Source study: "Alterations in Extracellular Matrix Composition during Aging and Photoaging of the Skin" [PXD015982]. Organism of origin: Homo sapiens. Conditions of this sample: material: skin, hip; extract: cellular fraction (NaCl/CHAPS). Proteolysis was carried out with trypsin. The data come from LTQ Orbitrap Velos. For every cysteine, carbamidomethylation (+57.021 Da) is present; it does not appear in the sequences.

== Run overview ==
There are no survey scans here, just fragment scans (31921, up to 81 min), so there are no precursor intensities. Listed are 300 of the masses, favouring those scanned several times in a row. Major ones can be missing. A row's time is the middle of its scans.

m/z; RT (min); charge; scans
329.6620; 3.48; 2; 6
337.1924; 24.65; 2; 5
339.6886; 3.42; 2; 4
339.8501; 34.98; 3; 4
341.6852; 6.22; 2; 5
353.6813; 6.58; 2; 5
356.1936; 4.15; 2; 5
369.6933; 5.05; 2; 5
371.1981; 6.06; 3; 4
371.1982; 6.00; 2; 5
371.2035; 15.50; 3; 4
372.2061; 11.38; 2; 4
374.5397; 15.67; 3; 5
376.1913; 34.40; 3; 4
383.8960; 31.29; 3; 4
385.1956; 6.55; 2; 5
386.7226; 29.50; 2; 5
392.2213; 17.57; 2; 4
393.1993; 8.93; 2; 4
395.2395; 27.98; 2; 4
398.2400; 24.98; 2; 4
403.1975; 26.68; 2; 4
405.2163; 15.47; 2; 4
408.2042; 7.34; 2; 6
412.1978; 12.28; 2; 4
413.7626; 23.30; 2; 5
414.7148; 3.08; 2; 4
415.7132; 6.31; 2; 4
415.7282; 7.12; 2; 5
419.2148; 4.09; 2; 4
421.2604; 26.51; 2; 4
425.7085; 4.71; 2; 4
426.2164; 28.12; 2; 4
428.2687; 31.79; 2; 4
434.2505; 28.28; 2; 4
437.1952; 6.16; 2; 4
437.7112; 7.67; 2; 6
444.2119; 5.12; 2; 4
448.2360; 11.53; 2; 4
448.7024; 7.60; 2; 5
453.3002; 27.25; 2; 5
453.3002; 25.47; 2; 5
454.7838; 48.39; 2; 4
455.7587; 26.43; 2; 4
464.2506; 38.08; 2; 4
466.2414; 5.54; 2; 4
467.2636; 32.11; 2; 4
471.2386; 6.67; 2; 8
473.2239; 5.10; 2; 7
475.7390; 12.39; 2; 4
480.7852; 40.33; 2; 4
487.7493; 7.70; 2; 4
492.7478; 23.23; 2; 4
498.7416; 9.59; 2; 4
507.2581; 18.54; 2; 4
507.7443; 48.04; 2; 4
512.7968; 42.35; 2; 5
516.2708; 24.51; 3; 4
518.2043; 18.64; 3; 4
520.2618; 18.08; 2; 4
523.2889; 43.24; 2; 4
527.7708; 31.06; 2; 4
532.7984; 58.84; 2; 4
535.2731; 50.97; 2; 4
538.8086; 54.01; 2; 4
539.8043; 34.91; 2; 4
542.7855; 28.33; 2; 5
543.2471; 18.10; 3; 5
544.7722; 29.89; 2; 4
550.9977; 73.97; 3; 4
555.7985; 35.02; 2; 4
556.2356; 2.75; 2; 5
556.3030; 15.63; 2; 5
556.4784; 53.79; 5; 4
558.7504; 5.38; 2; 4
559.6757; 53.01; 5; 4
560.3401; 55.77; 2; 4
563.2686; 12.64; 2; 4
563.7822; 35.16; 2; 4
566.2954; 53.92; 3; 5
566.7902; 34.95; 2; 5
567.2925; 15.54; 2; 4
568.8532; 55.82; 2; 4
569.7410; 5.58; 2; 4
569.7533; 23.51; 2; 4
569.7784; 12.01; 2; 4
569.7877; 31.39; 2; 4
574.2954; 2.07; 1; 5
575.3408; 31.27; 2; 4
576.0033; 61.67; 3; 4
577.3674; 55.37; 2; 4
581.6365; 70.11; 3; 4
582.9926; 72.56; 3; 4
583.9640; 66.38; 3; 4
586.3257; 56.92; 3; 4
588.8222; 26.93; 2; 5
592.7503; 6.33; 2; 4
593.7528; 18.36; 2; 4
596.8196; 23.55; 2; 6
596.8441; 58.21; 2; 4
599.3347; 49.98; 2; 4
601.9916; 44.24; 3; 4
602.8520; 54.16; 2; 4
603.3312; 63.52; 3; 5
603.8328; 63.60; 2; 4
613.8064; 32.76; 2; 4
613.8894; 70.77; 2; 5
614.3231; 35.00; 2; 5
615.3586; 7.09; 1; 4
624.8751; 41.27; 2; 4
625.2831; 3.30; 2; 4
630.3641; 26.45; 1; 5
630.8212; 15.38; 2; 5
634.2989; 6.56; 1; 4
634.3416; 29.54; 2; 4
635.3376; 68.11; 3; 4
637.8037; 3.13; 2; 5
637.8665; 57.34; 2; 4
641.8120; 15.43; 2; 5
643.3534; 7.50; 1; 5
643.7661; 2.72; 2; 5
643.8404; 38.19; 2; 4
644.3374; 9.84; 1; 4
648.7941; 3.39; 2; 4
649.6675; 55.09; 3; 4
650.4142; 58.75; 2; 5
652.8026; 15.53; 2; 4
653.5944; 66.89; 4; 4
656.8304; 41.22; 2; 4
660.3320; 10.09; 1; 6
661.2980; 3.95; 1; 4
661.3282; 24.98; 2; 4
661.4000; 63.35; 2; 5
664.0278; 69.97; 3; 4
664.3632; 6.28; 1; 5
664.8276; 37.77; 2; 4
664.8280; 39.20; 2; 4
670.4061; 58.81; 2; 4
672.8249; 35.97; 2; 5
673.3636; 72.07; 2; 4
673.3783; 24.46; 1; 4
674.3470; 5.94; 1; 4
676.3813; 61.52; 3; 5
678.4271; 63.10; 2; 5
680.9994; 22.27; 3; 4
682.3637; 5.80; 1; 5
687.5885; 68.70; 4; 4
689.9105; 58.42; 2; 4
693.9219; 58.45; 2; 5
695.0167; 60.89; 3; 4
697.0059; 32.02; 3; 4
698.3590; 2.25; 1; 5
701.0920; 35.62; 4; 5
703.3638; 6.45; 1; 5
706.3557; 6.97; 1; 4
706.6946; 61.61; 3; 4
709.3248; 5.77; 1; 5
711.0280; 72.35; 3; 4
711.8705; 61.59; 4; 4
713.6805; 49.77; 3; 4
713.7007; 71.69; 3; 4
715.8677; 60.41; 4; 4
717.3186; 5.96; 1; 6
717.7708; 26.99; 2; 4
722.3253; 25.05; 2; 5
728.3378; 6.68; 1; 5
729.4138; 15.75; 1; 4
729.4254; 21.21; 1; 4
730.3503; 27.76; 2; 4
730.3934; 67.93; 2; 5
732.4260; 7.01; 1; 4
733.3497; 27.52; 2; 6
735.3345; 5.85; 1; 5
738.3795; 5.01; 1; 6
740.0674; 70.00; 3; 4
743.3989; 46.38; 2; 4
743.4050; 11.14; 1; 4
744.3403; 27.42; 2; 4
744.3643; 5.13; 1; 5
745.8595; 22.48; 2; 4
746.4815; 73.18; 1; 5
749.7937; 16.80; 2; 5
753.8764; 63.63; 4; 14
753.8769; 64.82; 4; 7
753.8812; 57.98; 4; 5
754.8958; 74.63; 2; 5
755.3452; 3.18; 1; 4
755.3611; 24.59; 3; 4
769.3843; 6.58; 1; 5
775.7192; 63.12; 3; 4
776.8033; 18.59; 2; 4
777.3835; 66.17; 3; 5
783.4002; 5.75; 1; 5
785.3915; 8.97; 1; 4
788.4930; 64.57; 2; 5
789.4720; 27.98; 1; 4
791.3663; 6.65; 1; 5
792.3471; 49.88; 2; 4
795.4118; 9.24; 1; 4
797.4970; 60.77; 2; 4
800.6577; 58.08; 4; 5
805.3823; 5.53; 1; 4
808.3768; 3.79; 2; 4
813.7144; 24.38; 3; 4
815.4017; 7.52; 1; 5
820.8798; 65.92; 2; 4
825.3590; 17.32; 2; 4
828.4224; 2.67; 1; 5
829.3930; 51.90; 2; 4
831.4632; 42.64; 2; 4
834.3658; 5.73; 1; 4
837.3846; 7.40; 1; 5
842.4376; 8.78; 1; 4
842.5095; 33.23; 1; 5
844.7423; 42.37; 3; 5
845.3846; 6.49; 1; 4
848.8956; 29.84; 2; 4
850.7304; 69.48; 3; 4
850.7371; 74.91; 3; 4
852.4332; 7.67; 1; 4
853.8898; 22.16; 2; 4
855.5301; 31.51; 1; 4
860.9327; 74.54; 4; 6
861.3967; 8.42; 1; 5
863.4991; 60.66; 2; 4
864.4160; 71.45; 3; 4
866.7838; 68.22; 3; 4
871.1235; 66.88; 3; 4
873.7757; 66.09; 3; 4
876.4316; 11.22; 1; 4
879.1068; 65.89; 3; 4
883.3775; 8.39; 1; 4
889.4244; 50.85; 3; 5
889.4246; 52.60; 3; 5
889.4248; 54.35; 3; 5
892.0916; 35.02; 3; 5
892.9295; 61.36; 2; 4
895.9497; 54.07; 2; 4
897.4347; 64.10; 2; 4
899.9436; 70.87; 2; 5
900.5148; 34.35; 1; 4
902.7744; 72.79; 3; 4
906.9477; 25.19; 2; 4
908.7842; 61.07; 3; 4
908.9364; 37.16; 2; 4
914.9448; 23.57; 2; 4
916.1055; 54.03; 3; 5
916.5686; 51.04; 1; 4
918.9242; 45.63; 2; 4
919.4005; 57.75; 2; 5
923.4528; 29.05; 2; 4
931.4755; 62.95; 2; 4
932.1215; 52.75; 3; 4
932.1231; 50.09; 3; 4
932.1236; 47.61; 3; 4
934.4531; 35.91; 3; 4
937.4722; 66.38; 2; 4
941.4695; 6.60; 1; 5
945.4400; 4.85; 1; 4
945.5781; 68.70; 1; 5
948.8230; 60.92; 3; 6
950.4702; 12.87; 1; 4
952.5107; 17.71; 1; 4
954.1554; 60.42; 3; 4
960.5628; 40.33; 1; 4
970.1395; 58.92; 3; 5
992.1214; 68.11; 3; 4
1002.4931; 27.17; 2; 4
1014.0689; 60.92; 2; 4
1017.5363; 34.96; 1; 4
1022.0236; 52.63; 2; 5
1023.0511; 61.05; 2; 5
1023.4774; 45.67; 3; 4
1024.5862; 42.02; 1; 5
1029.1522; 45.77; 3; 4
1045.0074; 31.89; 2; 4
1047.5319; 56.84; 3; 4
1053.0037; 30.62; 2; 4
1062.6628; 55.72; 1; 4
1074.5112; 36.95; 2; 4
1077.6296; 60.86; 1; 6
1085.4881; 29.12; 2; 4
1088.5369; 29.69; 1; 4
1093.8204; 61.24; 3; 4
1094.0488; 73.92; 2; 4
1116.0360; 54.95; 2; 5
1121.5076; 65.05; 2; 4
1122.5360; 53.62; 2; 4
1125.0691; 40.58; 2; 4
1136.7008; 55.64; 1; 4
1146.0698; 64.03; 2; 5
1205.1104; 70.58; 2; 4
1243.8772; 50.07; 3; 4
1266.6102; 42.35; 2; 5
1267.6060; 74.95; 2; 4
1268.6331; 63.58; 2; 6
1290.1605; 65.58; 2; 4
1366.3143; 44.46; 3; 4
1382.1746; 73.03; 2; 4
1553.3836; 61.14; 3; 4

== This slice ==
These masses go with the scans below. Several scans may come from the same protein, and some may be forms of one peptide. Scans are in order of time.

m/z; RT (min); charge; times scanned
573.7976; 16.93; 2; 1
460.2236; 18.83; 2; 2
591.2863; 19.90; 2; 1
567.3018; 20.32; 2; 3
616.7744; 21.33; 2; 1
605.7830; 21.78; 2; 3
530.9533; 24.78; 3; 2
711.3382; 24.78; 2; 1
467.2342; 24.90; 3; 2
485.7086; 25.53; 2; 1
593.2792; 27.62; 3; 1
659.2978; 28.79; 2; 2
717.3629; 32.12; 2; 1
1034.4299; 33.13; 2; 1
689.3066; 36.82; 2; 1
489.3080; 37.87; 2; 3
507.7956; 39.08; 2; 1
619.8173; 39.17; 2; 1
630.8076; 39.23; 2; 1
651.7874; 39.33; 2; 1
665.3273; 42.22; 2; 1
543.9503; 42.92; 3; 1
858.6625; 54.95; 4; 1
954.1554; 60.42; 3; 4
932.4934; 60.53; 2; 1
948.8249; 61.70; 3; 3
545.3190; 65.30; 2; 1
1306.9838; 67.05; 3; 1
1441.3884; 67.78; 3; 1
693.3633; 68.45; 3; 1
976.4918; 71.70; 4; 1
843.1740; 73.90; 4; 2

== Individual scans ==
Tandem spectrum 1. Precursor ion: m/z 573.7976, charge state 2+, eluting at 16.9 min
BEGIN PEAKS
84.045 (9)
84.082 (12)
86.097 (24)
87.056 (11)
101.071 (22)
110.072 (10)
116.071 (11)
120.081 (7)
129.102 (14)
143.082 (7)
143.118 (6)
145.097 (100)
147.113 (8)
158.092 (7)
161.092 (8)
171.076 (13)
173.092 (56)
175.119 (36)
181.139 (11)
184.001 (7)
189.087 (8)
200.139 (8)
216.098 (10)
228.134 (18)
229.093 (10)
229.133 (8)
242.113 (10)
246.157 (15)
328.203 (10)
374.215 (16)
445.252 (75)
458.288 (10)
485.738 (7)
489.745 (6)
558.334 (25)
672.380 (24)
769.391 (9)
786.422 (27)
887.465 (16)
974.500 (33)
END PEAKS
Sequence: TASTNNIAQAR
Est. probability: 99%
Peak annotations:
175.12 y1 +R
246.16 y2 +A
374.22 y3 +Q
445.25 y4 +A
558.33 y5 +I
672.38 y6 +N
786.42 y7 +N
887.47 y8 +T
974.50 y9 +S
173.09 b2 +TA
158.09 y1-NH3
769.39 y7-NH3
242.11 b3-H2O
145.10 a2
161.09 internal-ST-CO
171.08 internal-ST-H2O
189.09 internal-ST
200.14 internal-NI-CO
216.10 internal-TN
228.13 internal-NI
229.09 internal-NN
84.05 immonium Q-NH3
86.10 immonium L/I
87.06 immonium N
101.07 immonium Q

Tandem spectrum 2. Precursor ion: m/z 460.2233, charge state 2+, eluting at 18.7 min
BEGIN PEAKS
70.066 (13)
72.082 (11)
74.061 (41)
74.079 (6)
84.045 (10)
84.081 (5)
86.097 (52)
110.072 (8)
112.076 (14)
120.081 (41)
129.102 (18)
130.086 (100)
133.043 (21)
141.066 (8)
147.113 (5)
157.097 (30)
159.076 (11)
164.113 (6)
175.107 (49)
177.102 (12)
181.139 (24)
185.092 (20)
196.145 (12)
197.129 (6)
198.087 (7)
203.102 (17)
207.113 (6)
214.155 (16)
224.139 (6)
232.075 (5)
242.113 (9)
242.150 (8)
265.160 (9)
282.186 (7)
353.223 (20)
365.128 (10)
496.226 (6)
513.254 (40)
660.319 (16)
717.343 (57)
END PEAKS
Sequence: TTGFCATR(+6.02)
Est. probability: 99%
Peak annotations:
181.14 y1 +R(+6.02)
282.19 y2 +T
353.22 y3 +A
513.25 y4 +C
660.32 y5 +F
717.34 y6 +G
203.10 b2 +TT
164.11 y1-NH3
265.16 y2-NH3
496.23 y4-NH3
185.09 b2-H2O
242.11 b3-H2O
74.06 a1
175.11 a2
141.07 internal-TG-H2O
159.08 internal-TG
232.08 internal-CA
365.13 internal-GFC
120.08 immonium F
133.04 immonium C(cam)

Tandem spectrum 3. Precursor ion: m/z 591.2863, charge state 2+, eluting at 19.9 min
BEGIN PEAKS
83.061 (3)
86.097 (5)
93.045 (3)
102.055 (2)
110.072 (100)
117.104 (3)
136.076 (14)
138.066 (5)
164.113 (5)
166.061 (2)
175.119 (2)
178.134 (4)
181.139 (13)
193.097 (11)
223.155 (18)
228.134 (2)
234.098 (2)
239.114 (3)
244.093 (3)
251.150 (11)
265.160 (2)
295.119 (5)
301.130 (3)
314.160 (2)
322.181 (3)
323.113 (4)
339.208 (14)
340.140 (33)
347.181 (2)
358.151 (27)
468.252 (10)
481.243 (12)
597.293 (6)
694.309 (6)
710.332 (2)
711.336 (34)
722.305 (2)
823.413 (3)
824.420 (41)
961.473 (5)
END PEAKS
Sequence: GYHLNEEGTR(+6.02)
Est. probability: 99%
Peak annotations:
181.14 y1 +R(+6.02)
339.21 y3 +GT
468.25 y4 +E
597.29 y5 +E
711.34 y6 +N
824.42 y7 +L
961.47 y8 +H
481.24 y8 2+
358.15 b3 +GYH
164.11 y1-NH3
265.16 y2-NH3
322.18 y3-NH3
694.31 y6-NH3
340.14 b3-H2O
193.10 a2
223.16 internal-HL-CO
228.13 internal-LN
244.09 internal-NE
251.15 internal-HL
301.13 internal-YH
86.10 immonium L/I
102.06 immonium E
110.07 immonium H
136.08 immonium Y

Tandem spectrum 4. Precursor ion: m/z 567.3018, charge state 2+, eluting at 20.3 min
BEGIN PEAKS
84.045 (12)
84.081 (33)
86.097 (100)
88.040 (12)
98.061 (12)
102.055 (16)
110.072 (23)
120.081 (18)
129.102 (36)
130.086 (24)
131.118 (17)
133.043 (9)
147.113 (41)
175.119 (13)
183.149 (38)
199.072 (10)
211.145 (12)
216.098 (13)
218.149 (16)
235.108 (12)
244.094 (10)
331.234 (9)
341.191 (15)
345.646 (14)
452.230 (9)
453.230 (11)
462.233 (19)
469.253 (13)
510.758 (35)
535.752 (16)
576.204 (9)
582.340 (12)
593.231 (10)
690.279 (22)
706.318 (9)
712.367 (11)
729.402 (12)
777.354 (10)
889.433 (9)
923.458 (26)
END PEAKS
Sequence: LPPNHEDLAK
Est. probability: 99%
Peak annotations:
147.11 y1 +K
218.15 y2 +A
331.23 y3 +L
712.37 y6 +HED
923.46 y8 +PN
462.23 y8 2+
510.76 y9 2+ +P
211.15 b2 +LP
129.10 y1-H2O
130.09 y1-NH3
453.23 y8-H2O 2+
183.15 a2
593.23 internal-PNHED
706.32 internal-PNHEDL
84.05 immonium E-H2O
84.08 immonium K-NH3
86.10 immonium L/I
88.04 immonium D
102.06 immonium E
110.07 immonium H

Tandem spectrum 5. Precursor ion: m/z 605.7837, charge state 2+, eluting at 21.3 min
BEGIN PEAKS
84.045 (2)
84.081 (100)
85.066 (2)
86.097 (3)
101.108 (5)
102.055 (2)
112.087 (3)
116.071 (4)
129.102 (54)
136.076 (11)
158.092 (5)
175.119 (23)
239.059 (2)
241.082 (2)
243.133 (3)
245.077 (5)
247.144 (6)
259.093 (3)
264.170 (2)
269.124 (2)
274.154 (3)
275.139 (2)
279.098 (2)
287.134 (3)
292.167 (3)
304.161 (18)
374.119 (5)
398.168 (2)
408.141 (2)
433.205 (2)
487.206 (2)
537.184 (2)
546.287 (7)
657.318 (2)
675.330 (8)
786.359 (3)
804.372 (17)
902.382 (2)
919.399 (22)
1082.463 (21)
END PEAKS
Sequence: KYDEELEER
Est. probability: 99%
Peak annotations:
175.12 y1 +R
304.16 y2 +E
433.21 y3 +E
546.29 y4 +L
675.33 y5 +E
804.37 y6 +E
919.40 y7 +D
1082.46 y8 +Y
292.17 b2 +KY
158.09 y1-NH3
287.13 y2-NH3
657.32 y5-H2O
786.36 y6-H2O
274.15 b2-H2O
275.14 b2-NH3
101.11 a1
264.17 a2
241.08 internal-EE-H2O
243.13 internal-EL
245.08 internal-DE
259.09 internal-EE
279.10 internal-YD
374.12 internal-DEE
408.14 internal-YDE
487.21 internal-DEEL
537.18 internal-YDEE
84.05 immonium E-H2O
84.08 immonium K-NH3
86.10 immonium L/I
102.06 immonium E
112.09 immonium R-NH3
136.08 immonium Y

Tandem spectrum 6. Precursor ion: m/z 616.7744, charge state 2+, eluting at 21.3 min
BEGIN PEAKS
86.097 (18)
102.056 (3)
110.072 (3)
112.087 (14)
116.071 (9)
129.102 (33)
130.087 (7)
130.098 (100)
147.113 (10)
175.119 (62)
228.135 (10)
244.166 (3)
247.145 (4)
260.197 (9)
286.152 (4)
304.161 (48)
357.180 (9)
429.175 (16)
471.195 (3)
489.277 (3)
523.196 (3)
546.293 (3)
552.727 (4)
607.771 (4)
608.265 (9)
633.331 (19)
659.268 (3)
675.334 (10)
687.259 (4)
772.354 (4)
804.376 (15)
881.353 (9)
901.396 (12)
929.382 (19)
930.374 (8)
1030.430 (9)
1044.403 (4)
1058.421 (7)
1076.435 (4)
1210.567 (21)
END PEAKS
Relative to scan 5, this peptide measures about 21.98 Da heavier. Recurring here: scan 5's y1, y2, y4, y5 and y6.
Sequence: KYDEELEER plus a sodium ion in place of a proton (+21.982 Da), site not determined
Est. probability: 90%
Peak annotations:
175.12 y1 +R
304.16 y2 +E
546.29 y4 +LE
675.33 y5 +E
804.38 y6 +E
471.20 y7 2+ +D(+21.98)
552.73 y8 2+ +Y
429.18 b3 +KYD(+21.98)
687.26 b5 +EE
929.38 b7 +LE
1058.42 b8 +E
286.15 y2-H2O
659.27 a5
901.40 a7
1030.43 a8
607.77 precursor-H2O 2+
608.27 precursor-NH3 2+
86.10 immonium L/I
102.06 immonium E
112.09 immonium R-NH3

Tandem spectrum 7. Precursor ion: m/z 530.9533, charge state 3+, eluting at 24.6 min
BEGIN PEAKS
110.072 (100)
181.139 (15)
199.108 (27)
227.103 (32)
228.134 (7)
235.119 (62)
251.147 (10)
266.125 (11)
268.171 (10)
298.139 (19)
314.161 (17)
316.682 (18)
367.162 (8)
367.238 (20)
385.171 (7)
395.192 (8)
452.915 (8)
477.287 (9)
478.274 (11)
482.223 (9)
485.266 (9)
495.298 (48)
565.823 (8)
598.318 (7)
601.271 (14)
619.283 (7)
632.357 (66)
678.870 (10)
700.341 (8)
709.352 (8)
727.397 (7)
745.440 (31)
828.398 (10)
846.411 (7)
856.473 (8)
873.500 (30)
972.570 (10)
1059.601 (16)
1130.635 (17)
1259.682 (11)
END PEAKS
Sequence: HPPEASVQIHQVSR(+6.02)
Est. probability: 99%
Peak annotations:
181.14 y1 +R(+6.02)
268.17 y2 +S
367.24 y3 +V
495.30 y4 +Q
632.36 y5 +H
316.68 y5 2+
745.44 y6 +I
873.50 y7 +Q
972.57 y8 +V
1059.60 y9 +S
1130.64 y10 +A
565.82 y10 2+
1259.68 y11 +E
678.87 y12 2+ +P
452.92 y12 3+
727.40 y13 2+ +P
485.27 y13 3+
235.12 b2 +HP
619.28 b6
846.41 b8 +VQ
251.15 y2-NH3
477.29 y4-H2O
478.27 y4-NH3
856.47 y7-NH3
314.16 b3-H2O
601.27 b6-H2O
700.34 b7-H2O
828.40 b8-H2O
199.11 internal-PE-CO
227.10 internal-PE
228.13 internal-VQ
266.13 internal-HQ
298.14 internal-PEA
385.17 internal-PEAS
395.19 internal-PPEA
482.22 internal-PPEAS
110.07 immonium H

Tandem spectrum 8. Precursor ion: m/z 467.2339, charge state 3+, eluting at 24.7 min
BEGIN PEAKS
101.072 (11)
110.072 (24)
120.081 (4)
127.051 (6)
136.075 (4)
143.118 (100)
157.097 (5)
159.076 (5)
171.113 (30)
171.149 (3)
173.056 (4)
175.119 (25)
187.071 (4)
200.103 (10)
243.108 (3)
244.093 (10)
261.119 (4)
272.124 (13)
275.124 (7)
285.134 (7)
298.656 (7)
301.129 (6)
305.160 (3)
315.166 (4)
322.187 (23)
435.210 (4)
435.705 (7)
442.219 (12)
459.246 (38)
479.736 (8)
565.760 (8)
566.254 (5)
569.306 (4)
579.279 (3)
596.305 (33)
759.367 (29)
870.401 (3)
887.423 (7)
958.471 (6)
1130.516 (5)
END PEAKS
Sequence: AVVGDAQYHHFR
Est. probability: 99%
Peak annotations:
175.12 y1 +R
322.19 y2 +F
459.25 y3 +H
596.31 y4 +H
298.66 y4 2+
759.37 y5 +Y
887.42 y6 +Q
958.47 y7 +A
479.74 y7 2+
1130.52 y9 +GD
565.76 y9 2+
171.11 b2 +AV
305.16 y2-NH3
442.22 y3-NH3
579.28 y4-NH3
870.40 y6-NH3
435.71 y6-NH3 2+
143.12 a2
157.10 internal-VG
159.08 internal-DA-CO
173.06 internal-GD
187.07 internal-DA
200.10 internal-AQ
244.09 internal-GDA
272.12 internal-VGD
275.12 internal-HH
285.13 internal-HF
301.13 internal-YH
101.07 immonium Q
110.07 immonium H
120.08 immonium F
136.08 immonium Y

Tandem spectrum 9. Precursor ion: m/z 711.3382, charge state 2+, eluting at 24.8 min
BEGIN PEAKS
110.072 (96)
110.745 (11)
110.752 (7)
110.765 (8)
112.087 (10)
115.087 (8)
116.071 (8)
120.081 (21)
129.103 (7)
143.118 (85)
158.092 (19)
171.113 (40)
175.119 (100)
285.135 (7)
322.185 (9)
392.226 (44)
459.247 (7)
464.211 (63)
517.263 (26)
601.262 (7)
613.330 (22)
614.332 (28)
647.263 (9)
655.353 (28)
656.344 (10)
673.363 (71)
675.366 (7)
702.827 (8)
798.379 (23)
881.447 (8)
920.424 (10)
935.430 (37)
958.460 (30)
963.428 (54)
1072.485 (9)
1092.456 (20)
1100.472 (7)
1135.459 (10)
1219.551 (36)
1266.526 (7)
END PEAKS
Sequence: AVVGDAQYHHFR + a sodium ion in place of a proton (+21.982 Da) (site open)
Est. probability: 40%
Lower-ranked matches: something else (60%)
Peak annotations:
175.12 y1 +R
322.19 y2 +F
459.25 y3 +H
958.46 y7
171.11 b2 +AV
464.21 b5 +VGD(+21.98)
963.43 b9
1100.47 b10 +H
158.09 y1-NH3
1135.46 y9-NH3
143.12 a2
935.43 a9
1072.49 a10
702.83 precursor-NH3 2+
285.14 internal-HF
110.07 immonium H
112.09 immonium R-NH3
120.08 immonium F

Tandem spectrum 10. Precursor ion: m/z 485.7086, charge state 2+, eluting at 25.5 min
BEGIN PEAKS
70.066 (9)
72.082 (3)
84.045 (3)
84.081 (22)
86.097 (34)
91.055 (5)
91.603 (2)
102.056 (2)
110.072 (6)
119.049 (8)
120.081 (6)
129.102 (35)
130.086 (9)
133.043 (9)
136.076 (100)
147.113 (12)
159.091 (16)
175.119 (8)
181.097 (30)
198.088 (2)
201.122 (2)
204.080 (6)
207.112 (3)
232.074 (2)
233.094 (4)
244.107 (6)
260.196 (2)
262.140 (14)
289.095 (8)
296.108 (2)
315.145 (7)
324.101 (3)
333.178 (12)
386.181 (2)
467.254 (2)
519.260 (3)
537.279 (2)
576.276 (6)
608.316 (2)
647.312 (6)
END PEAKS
Sequence: YCAGWADK
Est. probability: 99%
Peak annotations:
147.11 y1 +K
262.14 y2 +D
333.18 y3 +A
519.26 y4 +W
576.28 y5 +G
647.31 y6 +A
324.10 b2 +YC
129.10 y1-H2O
130.09 y1-NH3
296.11 a2
204.08 internal-CA-CO
232.07 internal-CA
244.11 internal-GW
289.10 internal-CAG
315.15 internal-AGW
386.18 internal-AGWA
84.08 immonium K-NH3
133.04 immonium C(cam)
136.08 immonium Y
159.09 immonium W

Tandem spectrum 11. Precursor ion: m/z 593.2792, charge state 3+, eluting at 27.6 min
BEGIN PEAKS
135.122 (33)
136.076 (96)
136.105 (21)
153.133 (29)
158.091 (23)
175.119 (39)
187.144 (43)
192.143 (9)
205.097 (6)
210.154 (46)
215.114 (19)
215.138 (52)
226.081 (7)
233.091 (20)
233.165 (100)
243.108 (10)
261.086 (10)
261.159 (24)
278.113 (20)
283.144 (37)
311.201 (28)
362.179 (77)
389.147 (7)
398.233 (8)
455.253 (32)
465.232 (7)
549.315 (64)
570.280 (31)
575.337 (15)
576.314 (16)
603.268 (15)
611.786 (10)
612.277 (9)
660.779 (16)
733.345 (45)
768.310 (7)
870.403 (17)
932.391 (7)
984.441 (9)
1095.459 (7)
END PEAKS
Sequence: IFYNQQNHYDGSTGK(+6.02)
Est. probability: 99%
Peak annotations:
153.13 y1 +K(+6.02)
210.15 y2 +G
311.20 y3 +T
398.23 y4 +S
455.25 y5 +G
570.28 y6 +D
733.35 y7 +Y
870.40 y8 +H
984.44 y9 +N
261.16 b2 +IF
135.12 y1-H2O
136.11 y1-NH3
192.14 y2-H2O
612.28 y11-NH3 2+
233.17 a2
215.11 internal-NQ-CO
243.11 internal-NQ
278.11 internal-YN
136.08 immonium Y

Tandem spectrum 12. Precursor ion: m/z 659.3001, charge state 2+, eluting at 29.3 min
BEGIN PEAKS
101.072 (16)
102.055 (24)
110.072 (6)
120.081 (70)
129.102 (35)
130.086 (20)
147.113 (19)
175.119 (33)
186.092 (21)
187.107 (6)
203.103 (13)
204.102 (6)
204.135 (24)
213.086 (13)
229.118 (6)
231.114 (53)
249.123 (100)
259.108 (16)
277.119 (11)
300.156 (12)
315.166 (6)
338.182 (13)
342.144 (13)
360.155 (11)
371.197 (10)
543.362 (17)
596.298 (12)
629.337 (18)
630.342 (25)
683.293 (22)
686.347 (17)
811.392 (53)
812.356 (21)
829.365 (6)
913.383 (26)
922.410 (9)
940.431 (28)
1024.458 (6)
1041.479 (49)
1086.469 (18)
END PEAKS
Sequence: EFTESQLQEGK with a sodium ion in place of a proton (+21.982 Da); the site is not settled
Est. probability: 90%
Peak annotations:
147.11 y1 +K
204.14 y2 +G
596.30 y5 +LQE(+21.98)
811.39 y7 +SQ
940.43 y8 +E
1041.48 y9 +T
277.12 b2 +EF
129.10 y1-H2O
130.09 y1-NH3
187.11 y2-NH3
922.41 y8-H2O
1024.46 y9-NH3
259.11 b2-H2O
360.16 b3-H2O
102.06 a1
249.12 a2
101.07 immonium Q
120.08 immonium F

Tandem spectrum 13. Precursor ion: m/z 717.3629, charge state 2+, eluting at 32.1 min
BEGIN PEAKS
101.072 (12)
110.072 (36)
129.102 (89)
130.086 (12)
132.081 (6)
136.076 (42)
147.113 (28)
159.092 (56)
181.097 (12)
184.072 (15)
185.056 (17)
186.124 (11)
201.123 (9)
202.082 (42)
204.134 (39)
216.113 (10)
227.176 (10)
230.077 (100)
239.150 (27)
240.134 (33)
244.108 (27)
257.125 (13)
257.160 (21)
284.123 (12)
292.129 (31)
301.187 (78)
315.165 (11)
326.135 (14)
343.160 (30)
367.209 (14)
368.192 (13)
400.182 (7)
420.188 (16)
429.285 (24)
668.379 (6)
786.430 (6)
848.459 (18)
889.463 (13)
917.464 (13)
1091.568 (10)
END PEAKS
Sequence: NDLGWYQQKPGK
Est. probability: 99%
Peak annotations:
147.11 y1 +K
204.13 y2 +G
301.19 y3 +P
429.29 y4 +K
848.46 y7 +YQQ
1091.57 y9 +GW
230.08 b2 +ND
343.16 b3 +L
400.18 b4 +G
129.10 y1-H2O
130.09 y1-NH3
186.12 y2-H2O
668.38 y6-NH3
326.14 b3-NH3
202.08 a2
315.17 a3
216.11 internal-GW-CO
244.11 internal-GW
257.13 internal-QQ
257.16 internal-QK
292.13 internal-YQ
420.19 internal-YQQ
101.07 immonium Q
136.08 immonium Y
159.09 immonium W

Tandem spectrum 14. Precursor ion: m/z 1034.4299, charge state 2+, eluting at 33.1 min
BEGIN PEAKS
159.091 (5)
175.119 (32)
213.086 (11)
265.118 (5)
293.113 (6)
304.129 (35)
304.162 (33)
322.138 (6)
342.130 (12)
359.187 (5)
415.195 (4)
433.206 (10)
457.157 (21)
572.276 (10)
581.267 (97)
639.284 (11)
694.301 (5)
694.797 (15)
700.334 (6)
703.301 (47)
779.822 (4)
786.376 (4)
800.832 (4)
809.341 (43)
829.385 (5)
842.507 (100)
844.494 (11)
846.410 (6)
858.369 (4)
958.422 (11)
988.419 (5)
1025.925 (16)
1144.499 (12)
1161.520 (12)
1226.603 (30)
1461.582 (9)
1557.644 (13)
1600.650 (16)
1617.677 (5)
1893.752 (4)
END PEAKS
Sequence: GTYEPDEDWEEQREER
Est. probability: 99%
Peak annotations:
175.12 y1 +R
304.16 y2 +E
433.21 y3 +E
846.41 y6 +EQR
1161.52 y8 +WE
581.27 y8 2+
703.30 y10 2+ +ED
1617.68 y12 +PD
809.34 y12 2+
322.14 b3 +GTY
1893.75 b15
415.20 y3-H2O
572.28 y4-NH3
700.33 y5-NH3
829.39 y6-NH3
958.42 y7-NH3
1144.50 y8-NH3
694.30 y10-H2O 2+
694.80 y10-NH3 2+
1600.65 y12-NH3
800.83 y12-NH3 2+
304.13 b3-H2O
1025.93 precursor-NH3 2+
213.09 internal-PD
265.12 internal-TY
293.11 internal-YE
342.13 internal-EPD
457.16 internal-PDED
159.09 immonium W

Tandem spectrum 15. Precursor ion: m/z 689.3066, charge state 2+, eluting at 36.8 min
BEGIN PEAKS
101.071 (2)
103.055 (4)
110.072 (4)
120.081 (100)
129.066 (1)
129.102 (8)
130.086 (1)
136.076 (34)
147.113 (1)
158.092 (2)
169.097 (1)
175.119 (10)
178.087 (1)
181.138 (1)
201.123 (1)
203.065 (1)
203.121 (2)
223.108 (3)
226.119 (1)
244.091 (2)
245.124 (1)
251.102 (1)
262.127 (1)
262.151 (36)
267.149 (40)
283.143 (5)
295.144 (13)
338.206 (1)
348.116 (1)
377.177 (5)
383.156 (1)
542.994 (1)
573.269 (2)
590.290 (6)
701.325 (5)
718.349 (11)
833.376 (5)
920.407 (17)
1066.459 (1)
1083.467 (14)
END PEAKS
Sequence: FFYSDQNVDSR
Est. probability: 99%
Peak annotations:
175.12 y1 +R
262.15 y2 +S
377.18 y3 +D
590.29 y5 +NV
718.35 y6 +Q
833.38 y7 +D
920.41 y8 +S
1083.47 y9 +Y
295.14 b2 +FF
158.09 y1-NH3
245.12 y2-NH3
573.27 y5-NH3
701.33 y6-NH3
267.15 a2
203.07 internal-SD
223.11 internal-YS-CO
244.09 internal-DQ
251.10 internal-YS
101.07 immonium Q
120.08 immonium F
136.08 immonium Y

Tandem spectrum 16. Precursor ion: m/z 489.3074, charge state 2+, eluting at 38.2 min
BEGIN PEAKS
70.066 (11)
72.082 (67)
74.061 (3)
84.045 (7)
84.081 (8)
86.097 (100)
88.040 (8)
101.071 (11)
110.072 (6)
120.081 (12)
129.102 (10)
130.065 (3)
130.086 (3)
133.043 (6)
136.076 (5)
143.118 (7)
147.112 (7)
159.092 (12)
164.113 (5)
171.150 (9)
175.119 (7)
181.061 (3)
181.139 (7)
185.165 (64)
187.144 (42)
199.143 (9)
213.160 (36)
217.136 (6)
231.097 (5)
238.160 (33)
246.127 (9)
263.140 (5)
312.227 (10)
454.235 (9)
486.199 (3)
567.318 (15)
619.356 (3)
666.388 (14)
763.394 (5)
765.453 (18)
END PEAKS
Sequence: VIVVITDGR(+6.02)
Est. probability: 99%
Peak annotations:
181.14 y1 +R(+6.02)
238.16 y2 +G
454.24 y4 +TD
567.32 y5 +I
666.39 y6 +V
765.45 y7 +V
213.16 b2 +VI
312.23 b3 +V
164.11 y1-NH3
185.17 a2
171.15 internal-VV-CO
199.14 internal-VV
72.08 immonium V
74.06 immonium T
86.10 immonium L/I
88.04 immonium D

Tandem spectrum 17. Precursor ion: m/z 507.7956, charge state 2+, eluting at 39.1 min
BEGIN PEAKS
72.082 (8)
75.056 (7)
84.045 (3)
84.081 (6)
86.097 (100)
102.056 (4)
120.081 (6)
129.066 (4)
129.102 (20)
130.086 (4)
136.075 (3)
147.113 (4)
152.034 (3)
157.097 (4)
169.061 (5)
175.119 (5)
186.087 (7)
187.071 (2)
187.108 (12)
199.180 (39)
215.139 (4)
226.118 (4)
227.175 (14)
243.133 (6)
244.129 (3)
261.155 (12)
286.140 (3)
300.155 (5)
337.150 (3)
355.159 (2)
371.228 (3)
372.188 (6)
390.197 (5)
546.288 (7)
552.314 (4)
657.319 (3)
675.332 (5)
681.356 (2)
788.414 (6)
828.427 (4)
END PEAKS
Sequence: LLLEGVENK
Est. probability: 99%
Peak annotations:
147.11 y1 +K
261.16 y2 +N
390.20 y3 +E
546.29 y5 +GV
675.33 y6 +E
788.41 y7 +L
227.18 b2 +LL
129.10 y1-H2O
130.09 y1-NH3
244.13 y2-NH3
372.19 y3-H2O
657.32 y6-H2O
199.18 a2
157.10 internal-GV
169.06 internal-EG-H2O
187.07 internal-EG
215.14 internal-LE-CO
243.13 internal-LE
286.14 internal-EGV
300.16 internal-LEG
72.08 immonium V
84.05 immonium E-H2O
84.08 immonium K-NH3
86.10 immonium L/I
102.06 immonium E

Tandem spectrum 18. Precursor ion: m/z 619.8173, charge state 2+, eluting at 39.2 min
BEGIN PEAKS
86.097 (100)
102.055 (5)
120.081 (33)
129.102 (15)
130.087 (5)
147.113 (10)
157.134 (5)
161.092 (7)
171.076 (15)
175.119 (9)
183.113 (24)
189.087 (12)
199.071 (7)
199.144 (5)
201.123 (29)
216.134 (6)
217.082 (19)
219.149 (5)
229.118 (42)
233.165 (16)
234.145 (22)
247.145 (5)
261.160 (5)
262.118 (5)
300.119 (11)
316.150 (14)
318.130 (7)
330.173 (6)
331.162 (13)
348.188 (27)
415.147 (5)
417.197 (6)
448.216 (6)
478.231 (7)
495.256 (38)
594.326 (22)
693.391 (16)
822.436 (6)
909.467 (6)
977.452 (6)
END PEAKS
Sequence: LDTSEVVFNSK
Est. probability: 99%
Peak annotations:
147.11 y1 +K
234.15 y2 +S
348.19 y3 +N
495.26 y4 +F
594.33 y5 +V
693.39 y6 +V
822.44 y7 +E
909.47 y8 +S
229.12 b2 +LD
417.20 b4 +TS
129.10 y1-H2O
130.09 y1-NH3
216.13 y2-H2O
330.17 y3-H2O
331.16 y3-NH3
478.23 y4-NH3
201.12 a2
161.09 internal-TS-CO
171.08 internal-TS-H2O
189.09 internal-TS
199.07 internal-DT-H2O
199.14 internal-VV
217.08 internal-DT
219.15 internal-VF-CO
247.15 internal-VF
262.12 internal-FN
300.12 internal-TSE-H2O
316.15 internal-SEV
318.13 internal-TSE
448.22 internal-VFNS
86.10 immonium L/I
102.06 immonium E
120.08 immonium F

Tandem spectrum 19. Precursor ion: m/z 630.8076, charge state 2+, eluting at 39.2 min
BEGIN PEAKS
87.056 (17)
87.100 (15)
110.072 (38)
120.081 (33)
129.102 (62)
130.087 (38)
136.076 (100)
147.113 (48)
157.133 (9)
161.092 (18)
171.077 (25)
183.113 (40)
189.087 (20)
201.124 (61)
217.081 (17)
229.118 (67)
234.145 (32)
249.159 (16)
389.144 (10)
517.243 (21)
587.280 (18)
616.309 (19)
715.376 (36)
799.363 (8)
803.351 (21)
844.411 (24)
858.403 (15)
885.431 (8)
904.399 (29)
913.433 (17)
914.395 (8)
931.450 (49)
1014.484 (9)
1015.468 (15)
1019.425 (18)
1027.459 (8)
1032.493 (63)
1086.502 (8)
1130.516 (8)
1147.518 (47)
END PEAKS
Sequence: not identified

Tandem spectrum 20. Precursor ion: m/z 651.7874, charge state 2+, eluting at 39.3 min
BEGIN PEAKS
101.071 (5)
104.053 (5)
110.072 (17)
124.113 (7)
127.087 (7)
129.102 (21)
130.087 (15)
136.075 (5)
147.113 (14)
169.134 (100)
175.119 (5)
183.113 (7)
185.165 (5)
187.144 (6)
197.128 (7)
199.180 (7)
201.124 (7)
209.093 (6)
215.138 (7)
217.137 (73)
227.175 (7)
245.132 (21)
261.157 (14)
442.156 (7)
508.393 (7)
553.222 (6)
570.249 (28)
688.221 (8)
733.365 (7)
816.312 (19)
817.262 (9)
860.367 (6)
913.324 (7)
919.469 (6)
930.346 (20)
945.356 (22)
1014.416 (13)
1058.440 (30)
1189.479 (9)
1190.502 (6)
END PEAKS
Sequence: LMIEMDGTENK + a sodium ion in place of a proton (+21.982 Da) (site open)
Est. probability: 90%
Peak annotations:
147.11 y1 +K
261.16 y2 +N
570.25 y5 +GTE(+21.98)
816.31 y7 +MD
945.36 y8 +E
1058.44 y9 +I
1189.48 y10 +M
245.13 b2 +LM
129.10 y1-H2O
130.09 y1-NH3
553.22 y5-NH3
217.14 a2
104.05 immonium M

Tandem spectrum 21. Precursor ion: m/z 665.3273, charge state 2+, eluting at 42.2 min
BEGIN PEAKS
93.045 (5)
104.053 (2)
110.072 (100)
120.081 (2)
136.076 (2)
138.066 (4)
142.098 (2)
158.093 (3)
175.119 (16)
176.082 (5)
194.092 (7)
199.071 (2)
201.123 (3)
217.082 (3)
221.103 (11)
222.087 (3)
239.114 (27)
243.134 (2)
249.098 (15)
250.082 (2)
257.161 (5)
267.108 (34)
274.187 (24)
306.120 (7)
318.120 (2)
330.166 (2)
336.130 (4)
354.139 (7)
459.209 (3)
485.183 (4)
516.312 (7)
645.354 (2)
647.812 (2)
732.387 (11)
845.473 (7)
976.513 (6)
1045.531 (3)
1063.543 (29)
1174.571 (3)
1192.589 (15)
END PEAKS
Sequence: HESMISELEVR
Est. probability: 99%
Peak annotations:
175.12 y1 +R
274.19 y2 +V
516.31 y4 +LE
645.35 y5 +E
732.39 y6 +S
845.47 y7 +I
976.51 y8 +M
1063.54 y9 +S
1192.59 y10 +E
267.11 b2 +HE
354.14 b3 +S
485.18 b4 +M
158.09 y1-NH3
257.16 y2-NH3
1045.53 y9-H2O
1174.57 y10-H2O
249.10 b2-H2O
336.13 b3-H2O
239.11 a2
199.07 internal-ES-H2O
201.12 internal-IS
217.08 internal-ES
243.13 internal-EL
330.17 internal-ISE
459.21 internal-SELE
104.05 immonium M
110.07 immonium H

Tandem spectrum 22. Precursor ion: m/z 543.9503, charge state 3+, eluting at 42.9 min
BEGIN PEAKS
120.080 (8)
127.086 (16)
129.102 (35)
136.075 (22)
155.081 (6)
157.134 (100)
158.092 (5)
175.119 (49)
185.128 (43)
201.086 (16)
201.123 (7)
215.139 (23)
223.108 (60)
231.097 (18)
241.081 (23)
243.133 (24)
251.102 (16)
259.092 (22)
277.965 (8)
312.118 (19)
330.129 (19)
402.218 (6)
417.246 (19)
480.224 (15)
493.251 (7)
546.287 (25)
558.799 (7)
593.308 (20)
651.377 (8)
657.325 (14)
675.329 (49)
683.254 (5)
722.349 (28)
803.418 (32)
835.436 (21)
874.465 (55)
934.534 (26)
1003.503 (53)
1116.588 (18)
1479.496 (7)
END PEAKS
Sequence: ALEEALEAKEELER
Est. probability: 99%
Peak annotations:
175.12 y1 +R
417.25 y3 +LE
546.29 y4 +E
675.33 y5 +E
803.42 y6 +K
402.22 y6 2+
874.47 y7 +A
1003.50 y8 +E
1116.59 y9 +L
558.80 y9 2+
185.13 b2 +AL
158.09 y1-NH3
657.33 y5-H2O
493.25 y8-H2O 2+
157.13 a2
201.09 internal-EA
215.14 internal-LE-CO
231.10 internal-EE-CO
241.08 internal-EE-H2O
243.13 internal-LE
259.09 internal-EE
312.12 internal-EEA-H2O
330.13 internal-EEA

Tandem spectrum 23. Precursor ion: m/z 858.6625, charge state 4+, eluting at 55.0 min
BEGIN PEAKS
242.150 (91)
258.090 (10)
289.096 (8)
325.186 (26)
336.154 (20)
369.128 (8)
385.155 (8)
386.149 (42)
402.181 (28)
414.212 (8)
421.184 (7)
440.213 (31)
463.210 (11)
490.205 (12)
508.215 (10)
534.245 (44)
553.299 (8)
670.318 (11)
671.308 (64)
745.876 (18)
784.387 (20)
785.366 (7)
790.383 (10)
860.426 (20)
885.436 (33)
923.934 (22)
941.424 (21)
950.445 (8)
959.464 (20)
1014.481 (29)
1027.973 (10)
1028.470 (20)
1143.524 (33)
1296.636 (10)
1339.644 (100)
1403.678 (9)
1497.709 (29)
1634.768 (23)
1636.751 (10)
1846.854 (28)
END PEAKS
Sequence: LQCPQVDLFYLHAPDHGTPVEETLHACQR
Est. probability: 99%
Peak annotations:
463.21 y3 +CQR
534.25 y4 +A
671.31 y5 +H
336.15 y5 2+
784.39 y6 +L
885.44 y7 +T
1014.48 y8 +E
1143.52 y9 +E
1339.64 y11 +PV
670.32 y11 2+
1497.71 y13 +GT
1634.77 y14 +H
1846.85 y16 +PD
923.93 y16 2+
1027.97 y18 2+ +HA
242.15 b2 +LQ
402.18 b3 +C
950.45 y17-H2O 2+
385.16 b3-NH3
258.09 internal-CP
289.10 internal-QC
325.19 internal-PQV
386.15 internal-QCP
414.21 internal-YLH
421.18 internal-HAPD
440.21 internal-PQVD
508.22 internal-PDHGT
553.30 internal-PQVDL
1028.47 y18 2+ M+1

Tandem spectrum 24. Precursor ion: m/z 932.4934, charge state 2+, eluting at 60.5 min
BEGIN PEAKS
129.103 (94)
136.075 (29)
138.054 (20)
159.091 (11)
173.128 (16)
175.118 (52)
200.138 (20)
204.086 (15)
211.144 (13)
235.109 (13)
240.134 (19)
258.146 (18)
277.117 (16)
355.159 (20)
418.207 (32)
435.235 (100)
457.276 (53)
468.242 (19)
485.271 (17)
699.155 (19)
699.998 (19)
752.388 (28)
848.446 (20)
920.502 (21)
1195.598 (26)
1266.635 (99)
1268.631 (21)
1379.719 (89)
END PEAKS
Sequence: KENIIAFEEIIEPYR
Est. probability: 90%
Peak annotations:
175.12 y1 +R
435.24 y3 +PY
1195.60 y9
1266.64 y10 +A
1379.72 y11 +I
258.15 b2 +KE
485.27 b4 +NI
418.21 y3-NH3
240.13 b2-H2O
355.16 b3-NH3
468.24 b4-NH3
457.28 a4
277.12 internal-FE
136.08 immonium Y

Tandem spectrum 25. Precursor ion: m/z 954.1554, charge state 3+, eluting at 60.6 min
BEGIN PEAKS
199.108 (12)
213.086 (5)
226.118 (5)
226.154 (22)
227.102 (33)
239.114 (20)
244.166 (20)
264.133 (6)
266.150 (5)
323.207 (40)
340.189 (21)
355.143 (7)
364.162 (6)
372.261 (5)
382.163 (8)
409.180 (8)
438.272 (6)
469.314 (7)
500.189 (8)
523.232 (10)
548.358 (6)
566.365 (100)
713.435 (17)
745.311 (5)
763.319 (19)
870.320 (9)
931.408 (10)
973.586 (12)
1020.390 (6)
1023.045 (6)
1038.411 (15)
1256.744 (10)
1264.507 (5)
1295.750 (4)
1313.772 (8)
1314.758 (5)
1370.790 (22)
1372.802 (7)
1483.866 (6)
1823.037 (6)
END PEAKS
Sequence: THTCPP(+15.99)CPAPELLGGPSVFLFPPKPK
Est. probability: 35%
Lower-ranked matches: THTCP(+15.99)PCPAPELLGGPSVFLFPPKPK (35%); something else (30%)
Positional isomers that this scan does not fully resolve.
Peak annotations, assuming the first:
244.17 y2 +PK
372.26 y3 +K
469.31 y4 +P
566.37 y5 +P
713.44 y6 +F
973.59 y8 +FL
1256.74 y11 +PSV
1313.77 y12 +G
1370.79 y13 +G
1483.87 y14 +L
1823.04 y17 +PEL
239.11 b2 +TH
500.19 b4 +TC
870.32 b7 +PP(+15.99)C
1038.41 b9 +PA
1264.51 b11 +PE
226.15 y2-H2O
1295.75 y12-H2O
199.11 internal-PE-CO
227.10 internal-PE
266.15 internal-PAP
323.21 internal-PPK
340.19 internal-PEL

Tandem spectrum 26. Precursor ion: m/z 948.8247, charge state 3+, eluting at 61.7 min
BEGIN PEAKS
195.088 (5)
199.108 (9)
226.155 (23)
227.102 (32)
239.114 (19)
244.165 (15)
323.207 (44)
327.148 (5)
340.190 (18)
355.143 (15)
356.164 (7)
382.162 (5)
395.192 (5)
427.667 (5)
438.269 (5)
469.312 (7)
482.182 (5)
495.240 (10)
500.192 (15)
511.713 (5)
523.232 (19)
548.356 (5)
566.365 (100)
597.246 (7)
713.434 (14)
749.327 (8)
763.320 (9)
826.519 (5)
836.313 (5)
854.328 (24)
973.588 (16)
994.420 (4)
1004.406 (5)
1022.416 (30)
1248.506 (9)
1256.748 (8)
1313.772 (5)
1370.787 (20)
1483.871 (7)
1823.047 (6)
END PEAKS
Sequence: THTCPPCPAPELLGGPSVFLFPPKPK
Est. probability: 98%
Peak annotations:
244.17 y2 +PK
469.31 y4 +PK
566.37 y5 +P
713.43 y6 +F
826.52 y7 +L
973.59 y8 +F
1256.75 y11 +PSV
1313.77 y12 +G
1370.79 y13 +G
1483.87 y14 +L
1823.05 y17 +PEL
239.11 b2 +TH
500.19 b4 +TC
597.25 b5 +P
854.33 b7 +PC
427.67 b7 2+
1022.42 b9 +PA
511.71 b9 2+
1248.51 b11 +PE
226.16 y2-H2O
482.18 b4-H2O
836.31 b7-H2O
1004.41 b9-H2O
994.42 a9
199.11 internal-PE-CO
227.10 internal-PE
323.21 internal-PPK
355.14 internal-CPP
395.19 internal-PAPE
523.23 internal-PPCPA

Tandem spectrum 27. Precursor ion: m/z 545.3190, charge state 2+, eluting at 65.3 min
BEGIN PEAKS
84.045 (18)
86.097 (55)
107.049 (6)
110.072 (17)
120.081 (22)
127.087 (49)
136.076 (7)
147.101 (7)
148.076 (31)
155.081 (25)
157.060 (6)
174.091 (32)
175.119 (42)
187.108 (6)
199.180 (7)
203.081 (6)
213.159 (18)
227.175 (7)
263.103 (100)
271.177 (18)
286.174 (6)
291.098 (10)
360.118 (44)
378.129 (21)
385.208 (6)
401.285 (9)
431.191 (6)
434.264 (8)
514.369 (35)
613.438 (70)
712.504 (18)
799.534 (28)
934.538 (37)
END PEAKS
Sequence: FDLALELLR
Est. probability: 85%
Lower-ranked matches: something else (15%)
Peak annotations:
175.12 y1 +R
401.29 y3 +LL
263.10 b2 +FD
271.18 y2-NH3
84.05 immonium E-H2O
86.10 immonium L/I
120.08 immonium F

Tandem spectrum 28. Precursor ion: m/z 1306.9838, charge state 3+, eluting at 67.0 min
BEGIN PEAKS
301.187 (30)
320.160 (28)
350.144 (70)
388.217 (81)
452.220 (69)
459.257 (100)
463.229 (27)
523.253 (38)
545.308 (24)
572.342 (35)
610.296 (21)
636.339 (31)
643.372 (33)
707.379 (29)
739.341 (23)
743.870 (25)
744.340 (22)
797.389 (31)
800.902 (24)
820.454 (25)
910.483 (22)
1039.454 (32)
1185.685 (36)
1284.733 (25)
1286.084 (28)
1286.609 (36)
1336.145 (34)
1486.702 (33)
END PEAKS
Sequence: YGVKPHDIFEANDLFENTNHTQVQSTLLALASM(+15.99)AK
Est. probability: 90%
Peak annotations:
452.22 y4
523.25 y5 +A
636.34 y6 +L
707.38 y7 +A
820.45 y8 +L
320.16 b3 +YGV
545.31 b5 +KP
797.39 b7 +HD
910.48 b8 +I
1486.70 b13
1286.08 b22 2+
301.19 y3-CH4SO
388.22 y4-CH4SO
459.26 y5-CH4SO
572.34 y6-CH4SO
1185.69 y12-CH4SO
350.14 internal-PHD
463.23 internal-PHDI
610.30 internal-PHDIF
739.34 internal-PHDIFE

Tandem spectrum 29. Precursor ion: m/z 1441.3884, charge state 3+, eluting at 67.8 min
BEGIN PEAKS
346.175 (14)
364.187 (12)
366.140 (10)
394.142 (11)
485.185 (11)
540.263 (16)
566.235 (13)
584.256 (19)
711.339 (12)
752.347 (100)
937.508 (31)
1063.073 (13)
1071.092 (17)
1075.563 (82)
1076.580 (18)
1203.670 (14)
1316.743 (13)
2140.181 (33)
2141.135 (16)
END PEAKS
Sequence: VTYM(+15.99)TAQGDPEEEVIGTVM(+15.99)VPGSQNNLLLKPLLPDTEYK
Est. probability: 60%
Lower-ranked matches: something else (40%)
Peak annotations:
540.26 y4
752.35 y6 +PD
1075.56 y9 +PLL
1203.67 y10 +K
1316.74 y11 +L
2140.18 y19
364.19 b3 +VTY
346.18 b3-H2O
485.19 internal-PEEE
584.26 internal-PEEEV

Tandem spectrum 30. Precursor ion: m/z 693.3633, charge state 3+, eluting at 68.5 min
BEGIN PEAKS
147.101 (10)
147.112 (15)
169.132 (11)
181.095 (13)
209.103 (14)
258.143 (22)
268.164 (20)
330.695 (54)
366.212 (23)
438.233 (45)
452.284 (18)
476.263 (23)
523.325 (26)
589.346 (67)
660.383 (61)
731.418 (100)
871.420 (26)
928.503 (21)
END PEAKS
Sequence: HAPGLIAALAYETANFYQK
Est. probability: 90%
Peak annotations:
147.11 y1 +K
438.23 y3 +YQ
871.42 y7
209.10 b2 +HA
476.26 b5 +PGL
589.35 b6 +I
660.38 b7 +A
330.70 b7 2+
731.42 b8 +A
366.21 b8 2+
258.14 y2-NH3
268.16 internal-PGL
452.28 internal-PGLIA
523.33 internal-PGLIAA

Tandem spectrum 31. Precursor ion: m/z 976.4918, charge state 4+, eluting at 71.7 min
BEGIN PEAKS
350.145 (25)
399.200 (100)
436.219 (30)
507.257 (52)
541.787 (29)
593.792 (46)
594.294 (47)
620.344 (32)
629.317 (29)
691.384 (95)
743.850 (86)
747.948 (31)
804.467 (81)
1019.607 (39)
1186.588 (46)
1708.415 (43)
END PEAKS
Relative to scan 28, the neutral mass is about 15.99 Da lighter. Shifted by that mass: that scan's y4 to 436.22, y5 to 507.26, y6 to 620.34, y7 to 691.38, y8 to 804.47.
Sequence: YGVKPHDIFEANDLFENTNHTQVQSTLLALASMAK
Est. probability: 90%
Peak annotations:
436.22 y4
507.26 y5 +A
620.34 y6 +L
691.38 y7 +A
804.47 y8 +L
399.20 b7 2+
1186.59 b10 +IFE
593.79 b10 2+
629.32 b11 2+ +A
743.85 b13 2+ +ND
350.15 internal-PHD
594.29 b10 2+ M+1

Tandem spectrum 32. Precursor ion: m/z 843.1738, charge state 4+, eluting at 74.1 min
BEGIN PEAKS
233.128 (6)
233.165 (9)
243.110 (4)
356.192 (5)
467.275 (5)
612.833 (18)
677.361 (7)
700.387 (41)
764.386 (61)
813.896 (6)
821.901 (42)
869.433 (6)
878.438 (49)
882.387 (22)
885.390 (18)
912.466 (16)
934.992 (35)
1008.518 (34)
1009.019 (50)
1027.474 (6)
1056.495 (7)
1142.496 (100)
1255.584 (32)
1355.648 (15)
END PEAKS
Sequence: unknown

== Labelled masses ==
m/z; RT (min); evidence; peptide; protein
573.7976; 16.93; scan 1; TASTNNIAQAR; GNG12
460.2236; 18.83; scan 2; TTGFCATR(+6.02); COL5A1
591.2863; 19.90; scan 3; GYHLNEEGTR(+6.02); FBLN1
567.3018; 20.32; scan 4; LPPNHEDLAK; CPA3
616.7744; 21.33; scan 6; KYDEELEER with a sodium ion in place of a proton (+21.982 Da) (unlocalised); TAGLN
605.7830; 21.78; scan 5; KYDEELEER; TAGLN
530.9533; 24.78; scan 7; HPPEASVQIHQVSR(+6.02); LTBP1
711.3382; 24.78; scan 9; AVVGDAQYHHFR with a sodium ion in place of a proton (+21.982 Da); the site is not settled (only a guess); LGALS7, if the peptide is right
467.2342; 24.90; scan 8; AVVGDAQYHHFR; LGALS7
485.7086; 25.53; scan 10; YCAGWADK; ALDH1A1
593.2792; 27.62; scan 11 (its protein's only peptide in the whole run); IFYNQQNHYDGSTGK(+6.02); ADIPOQ (rests on one peptide)
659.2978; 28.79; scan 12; EFTESQLQEGK + a sodium ion in place of a proton (+21.982 Da) (site open); TAGLN
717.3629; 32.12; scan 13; NDLGWYQQKPGK; IGKV1-6 (or a close relative)
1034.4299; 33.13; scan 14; GTYEPDEDWEEQREER; AQP5
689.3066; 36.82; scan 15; FFYSDQNVDSR; TLN1 (or a close relative)
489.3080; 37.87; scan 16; VIVVITDGR(+6.02); COL14A1
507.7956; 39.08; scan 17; LLLEGVENK; ACSL1
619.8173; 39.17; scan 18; LDTSEVVFNSK; LGALS7
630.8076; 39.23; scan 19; not assigned; -
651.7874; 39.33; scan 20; LMIEMDGTENK, carrying a sodium ion in place of a proton (+21.982 Da) at an undetermined site; ENO1
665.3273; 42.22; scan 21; HESMISELEVR; MYH11
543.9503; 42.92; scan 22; ALEEALEAKEELER; MYH11
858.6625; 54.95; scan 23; LQCPQVDLFYLHAPDHGTPVEETLHACQR; AKR7A2
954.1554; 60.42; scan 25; THTCPP(+15.99)CPAPELLGGPSVFLFPPKPK (only a guess); Immunoglobulin gamma-1 heavy chain (P0DOX5) (or a close relative), if the peptide is right
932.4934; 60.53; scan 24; KENIIAFEEIIEPYR; SLC12A2
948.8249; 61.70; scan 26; THTCPPCPAPELLGGPSVFLFPPKPK; Immunoglobulin gamma-1 heavy chain (P0DOX5) (or a close relative)
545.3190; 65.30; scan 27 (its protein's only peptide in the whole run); FDLALELLR; TTC21A (rests on one peptide)
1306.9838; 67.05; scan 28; YGVKPHDIFEANDLFENTNHTQVQSTLLALASM(+15.99)AK; CNN1
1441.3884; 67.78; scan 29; VTYM(+15.99)TAQGDPEEEVIGTVM(+15.99)VPGSQNNLLLKPLLPDTEYK (uncertain); COL14A1, if the peptide is right
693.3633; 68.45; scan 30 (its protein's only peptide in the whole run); HAPGLIAALAYETANFYQK; BROX (rests on one peptide)
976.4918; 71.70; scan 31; YGVKPHDIFEANDLFENTNHTQVQSTLLALASMAK; CNN1
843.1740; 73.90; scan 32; not assigned; -

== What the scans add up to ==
- Scans 5, 6 and 12: 2 peptides of Transgelin (TAGLN, Q01995). These scans cover residues 21-29 and 162-172 of its 201 residues.
- Scans 8 and 18: 2 peptides of Galectin-7 (LGALS7, P47929). These scans cover residues 55-65 and 100-111 of its 136 residues. Scan 9 may belong here too.
- Scans 21 and 22: 2 peptides of Myosin-11 (MYH11, P35749). These scans cover residues 1032-1042 and 1491-1504 of its 1972 residues.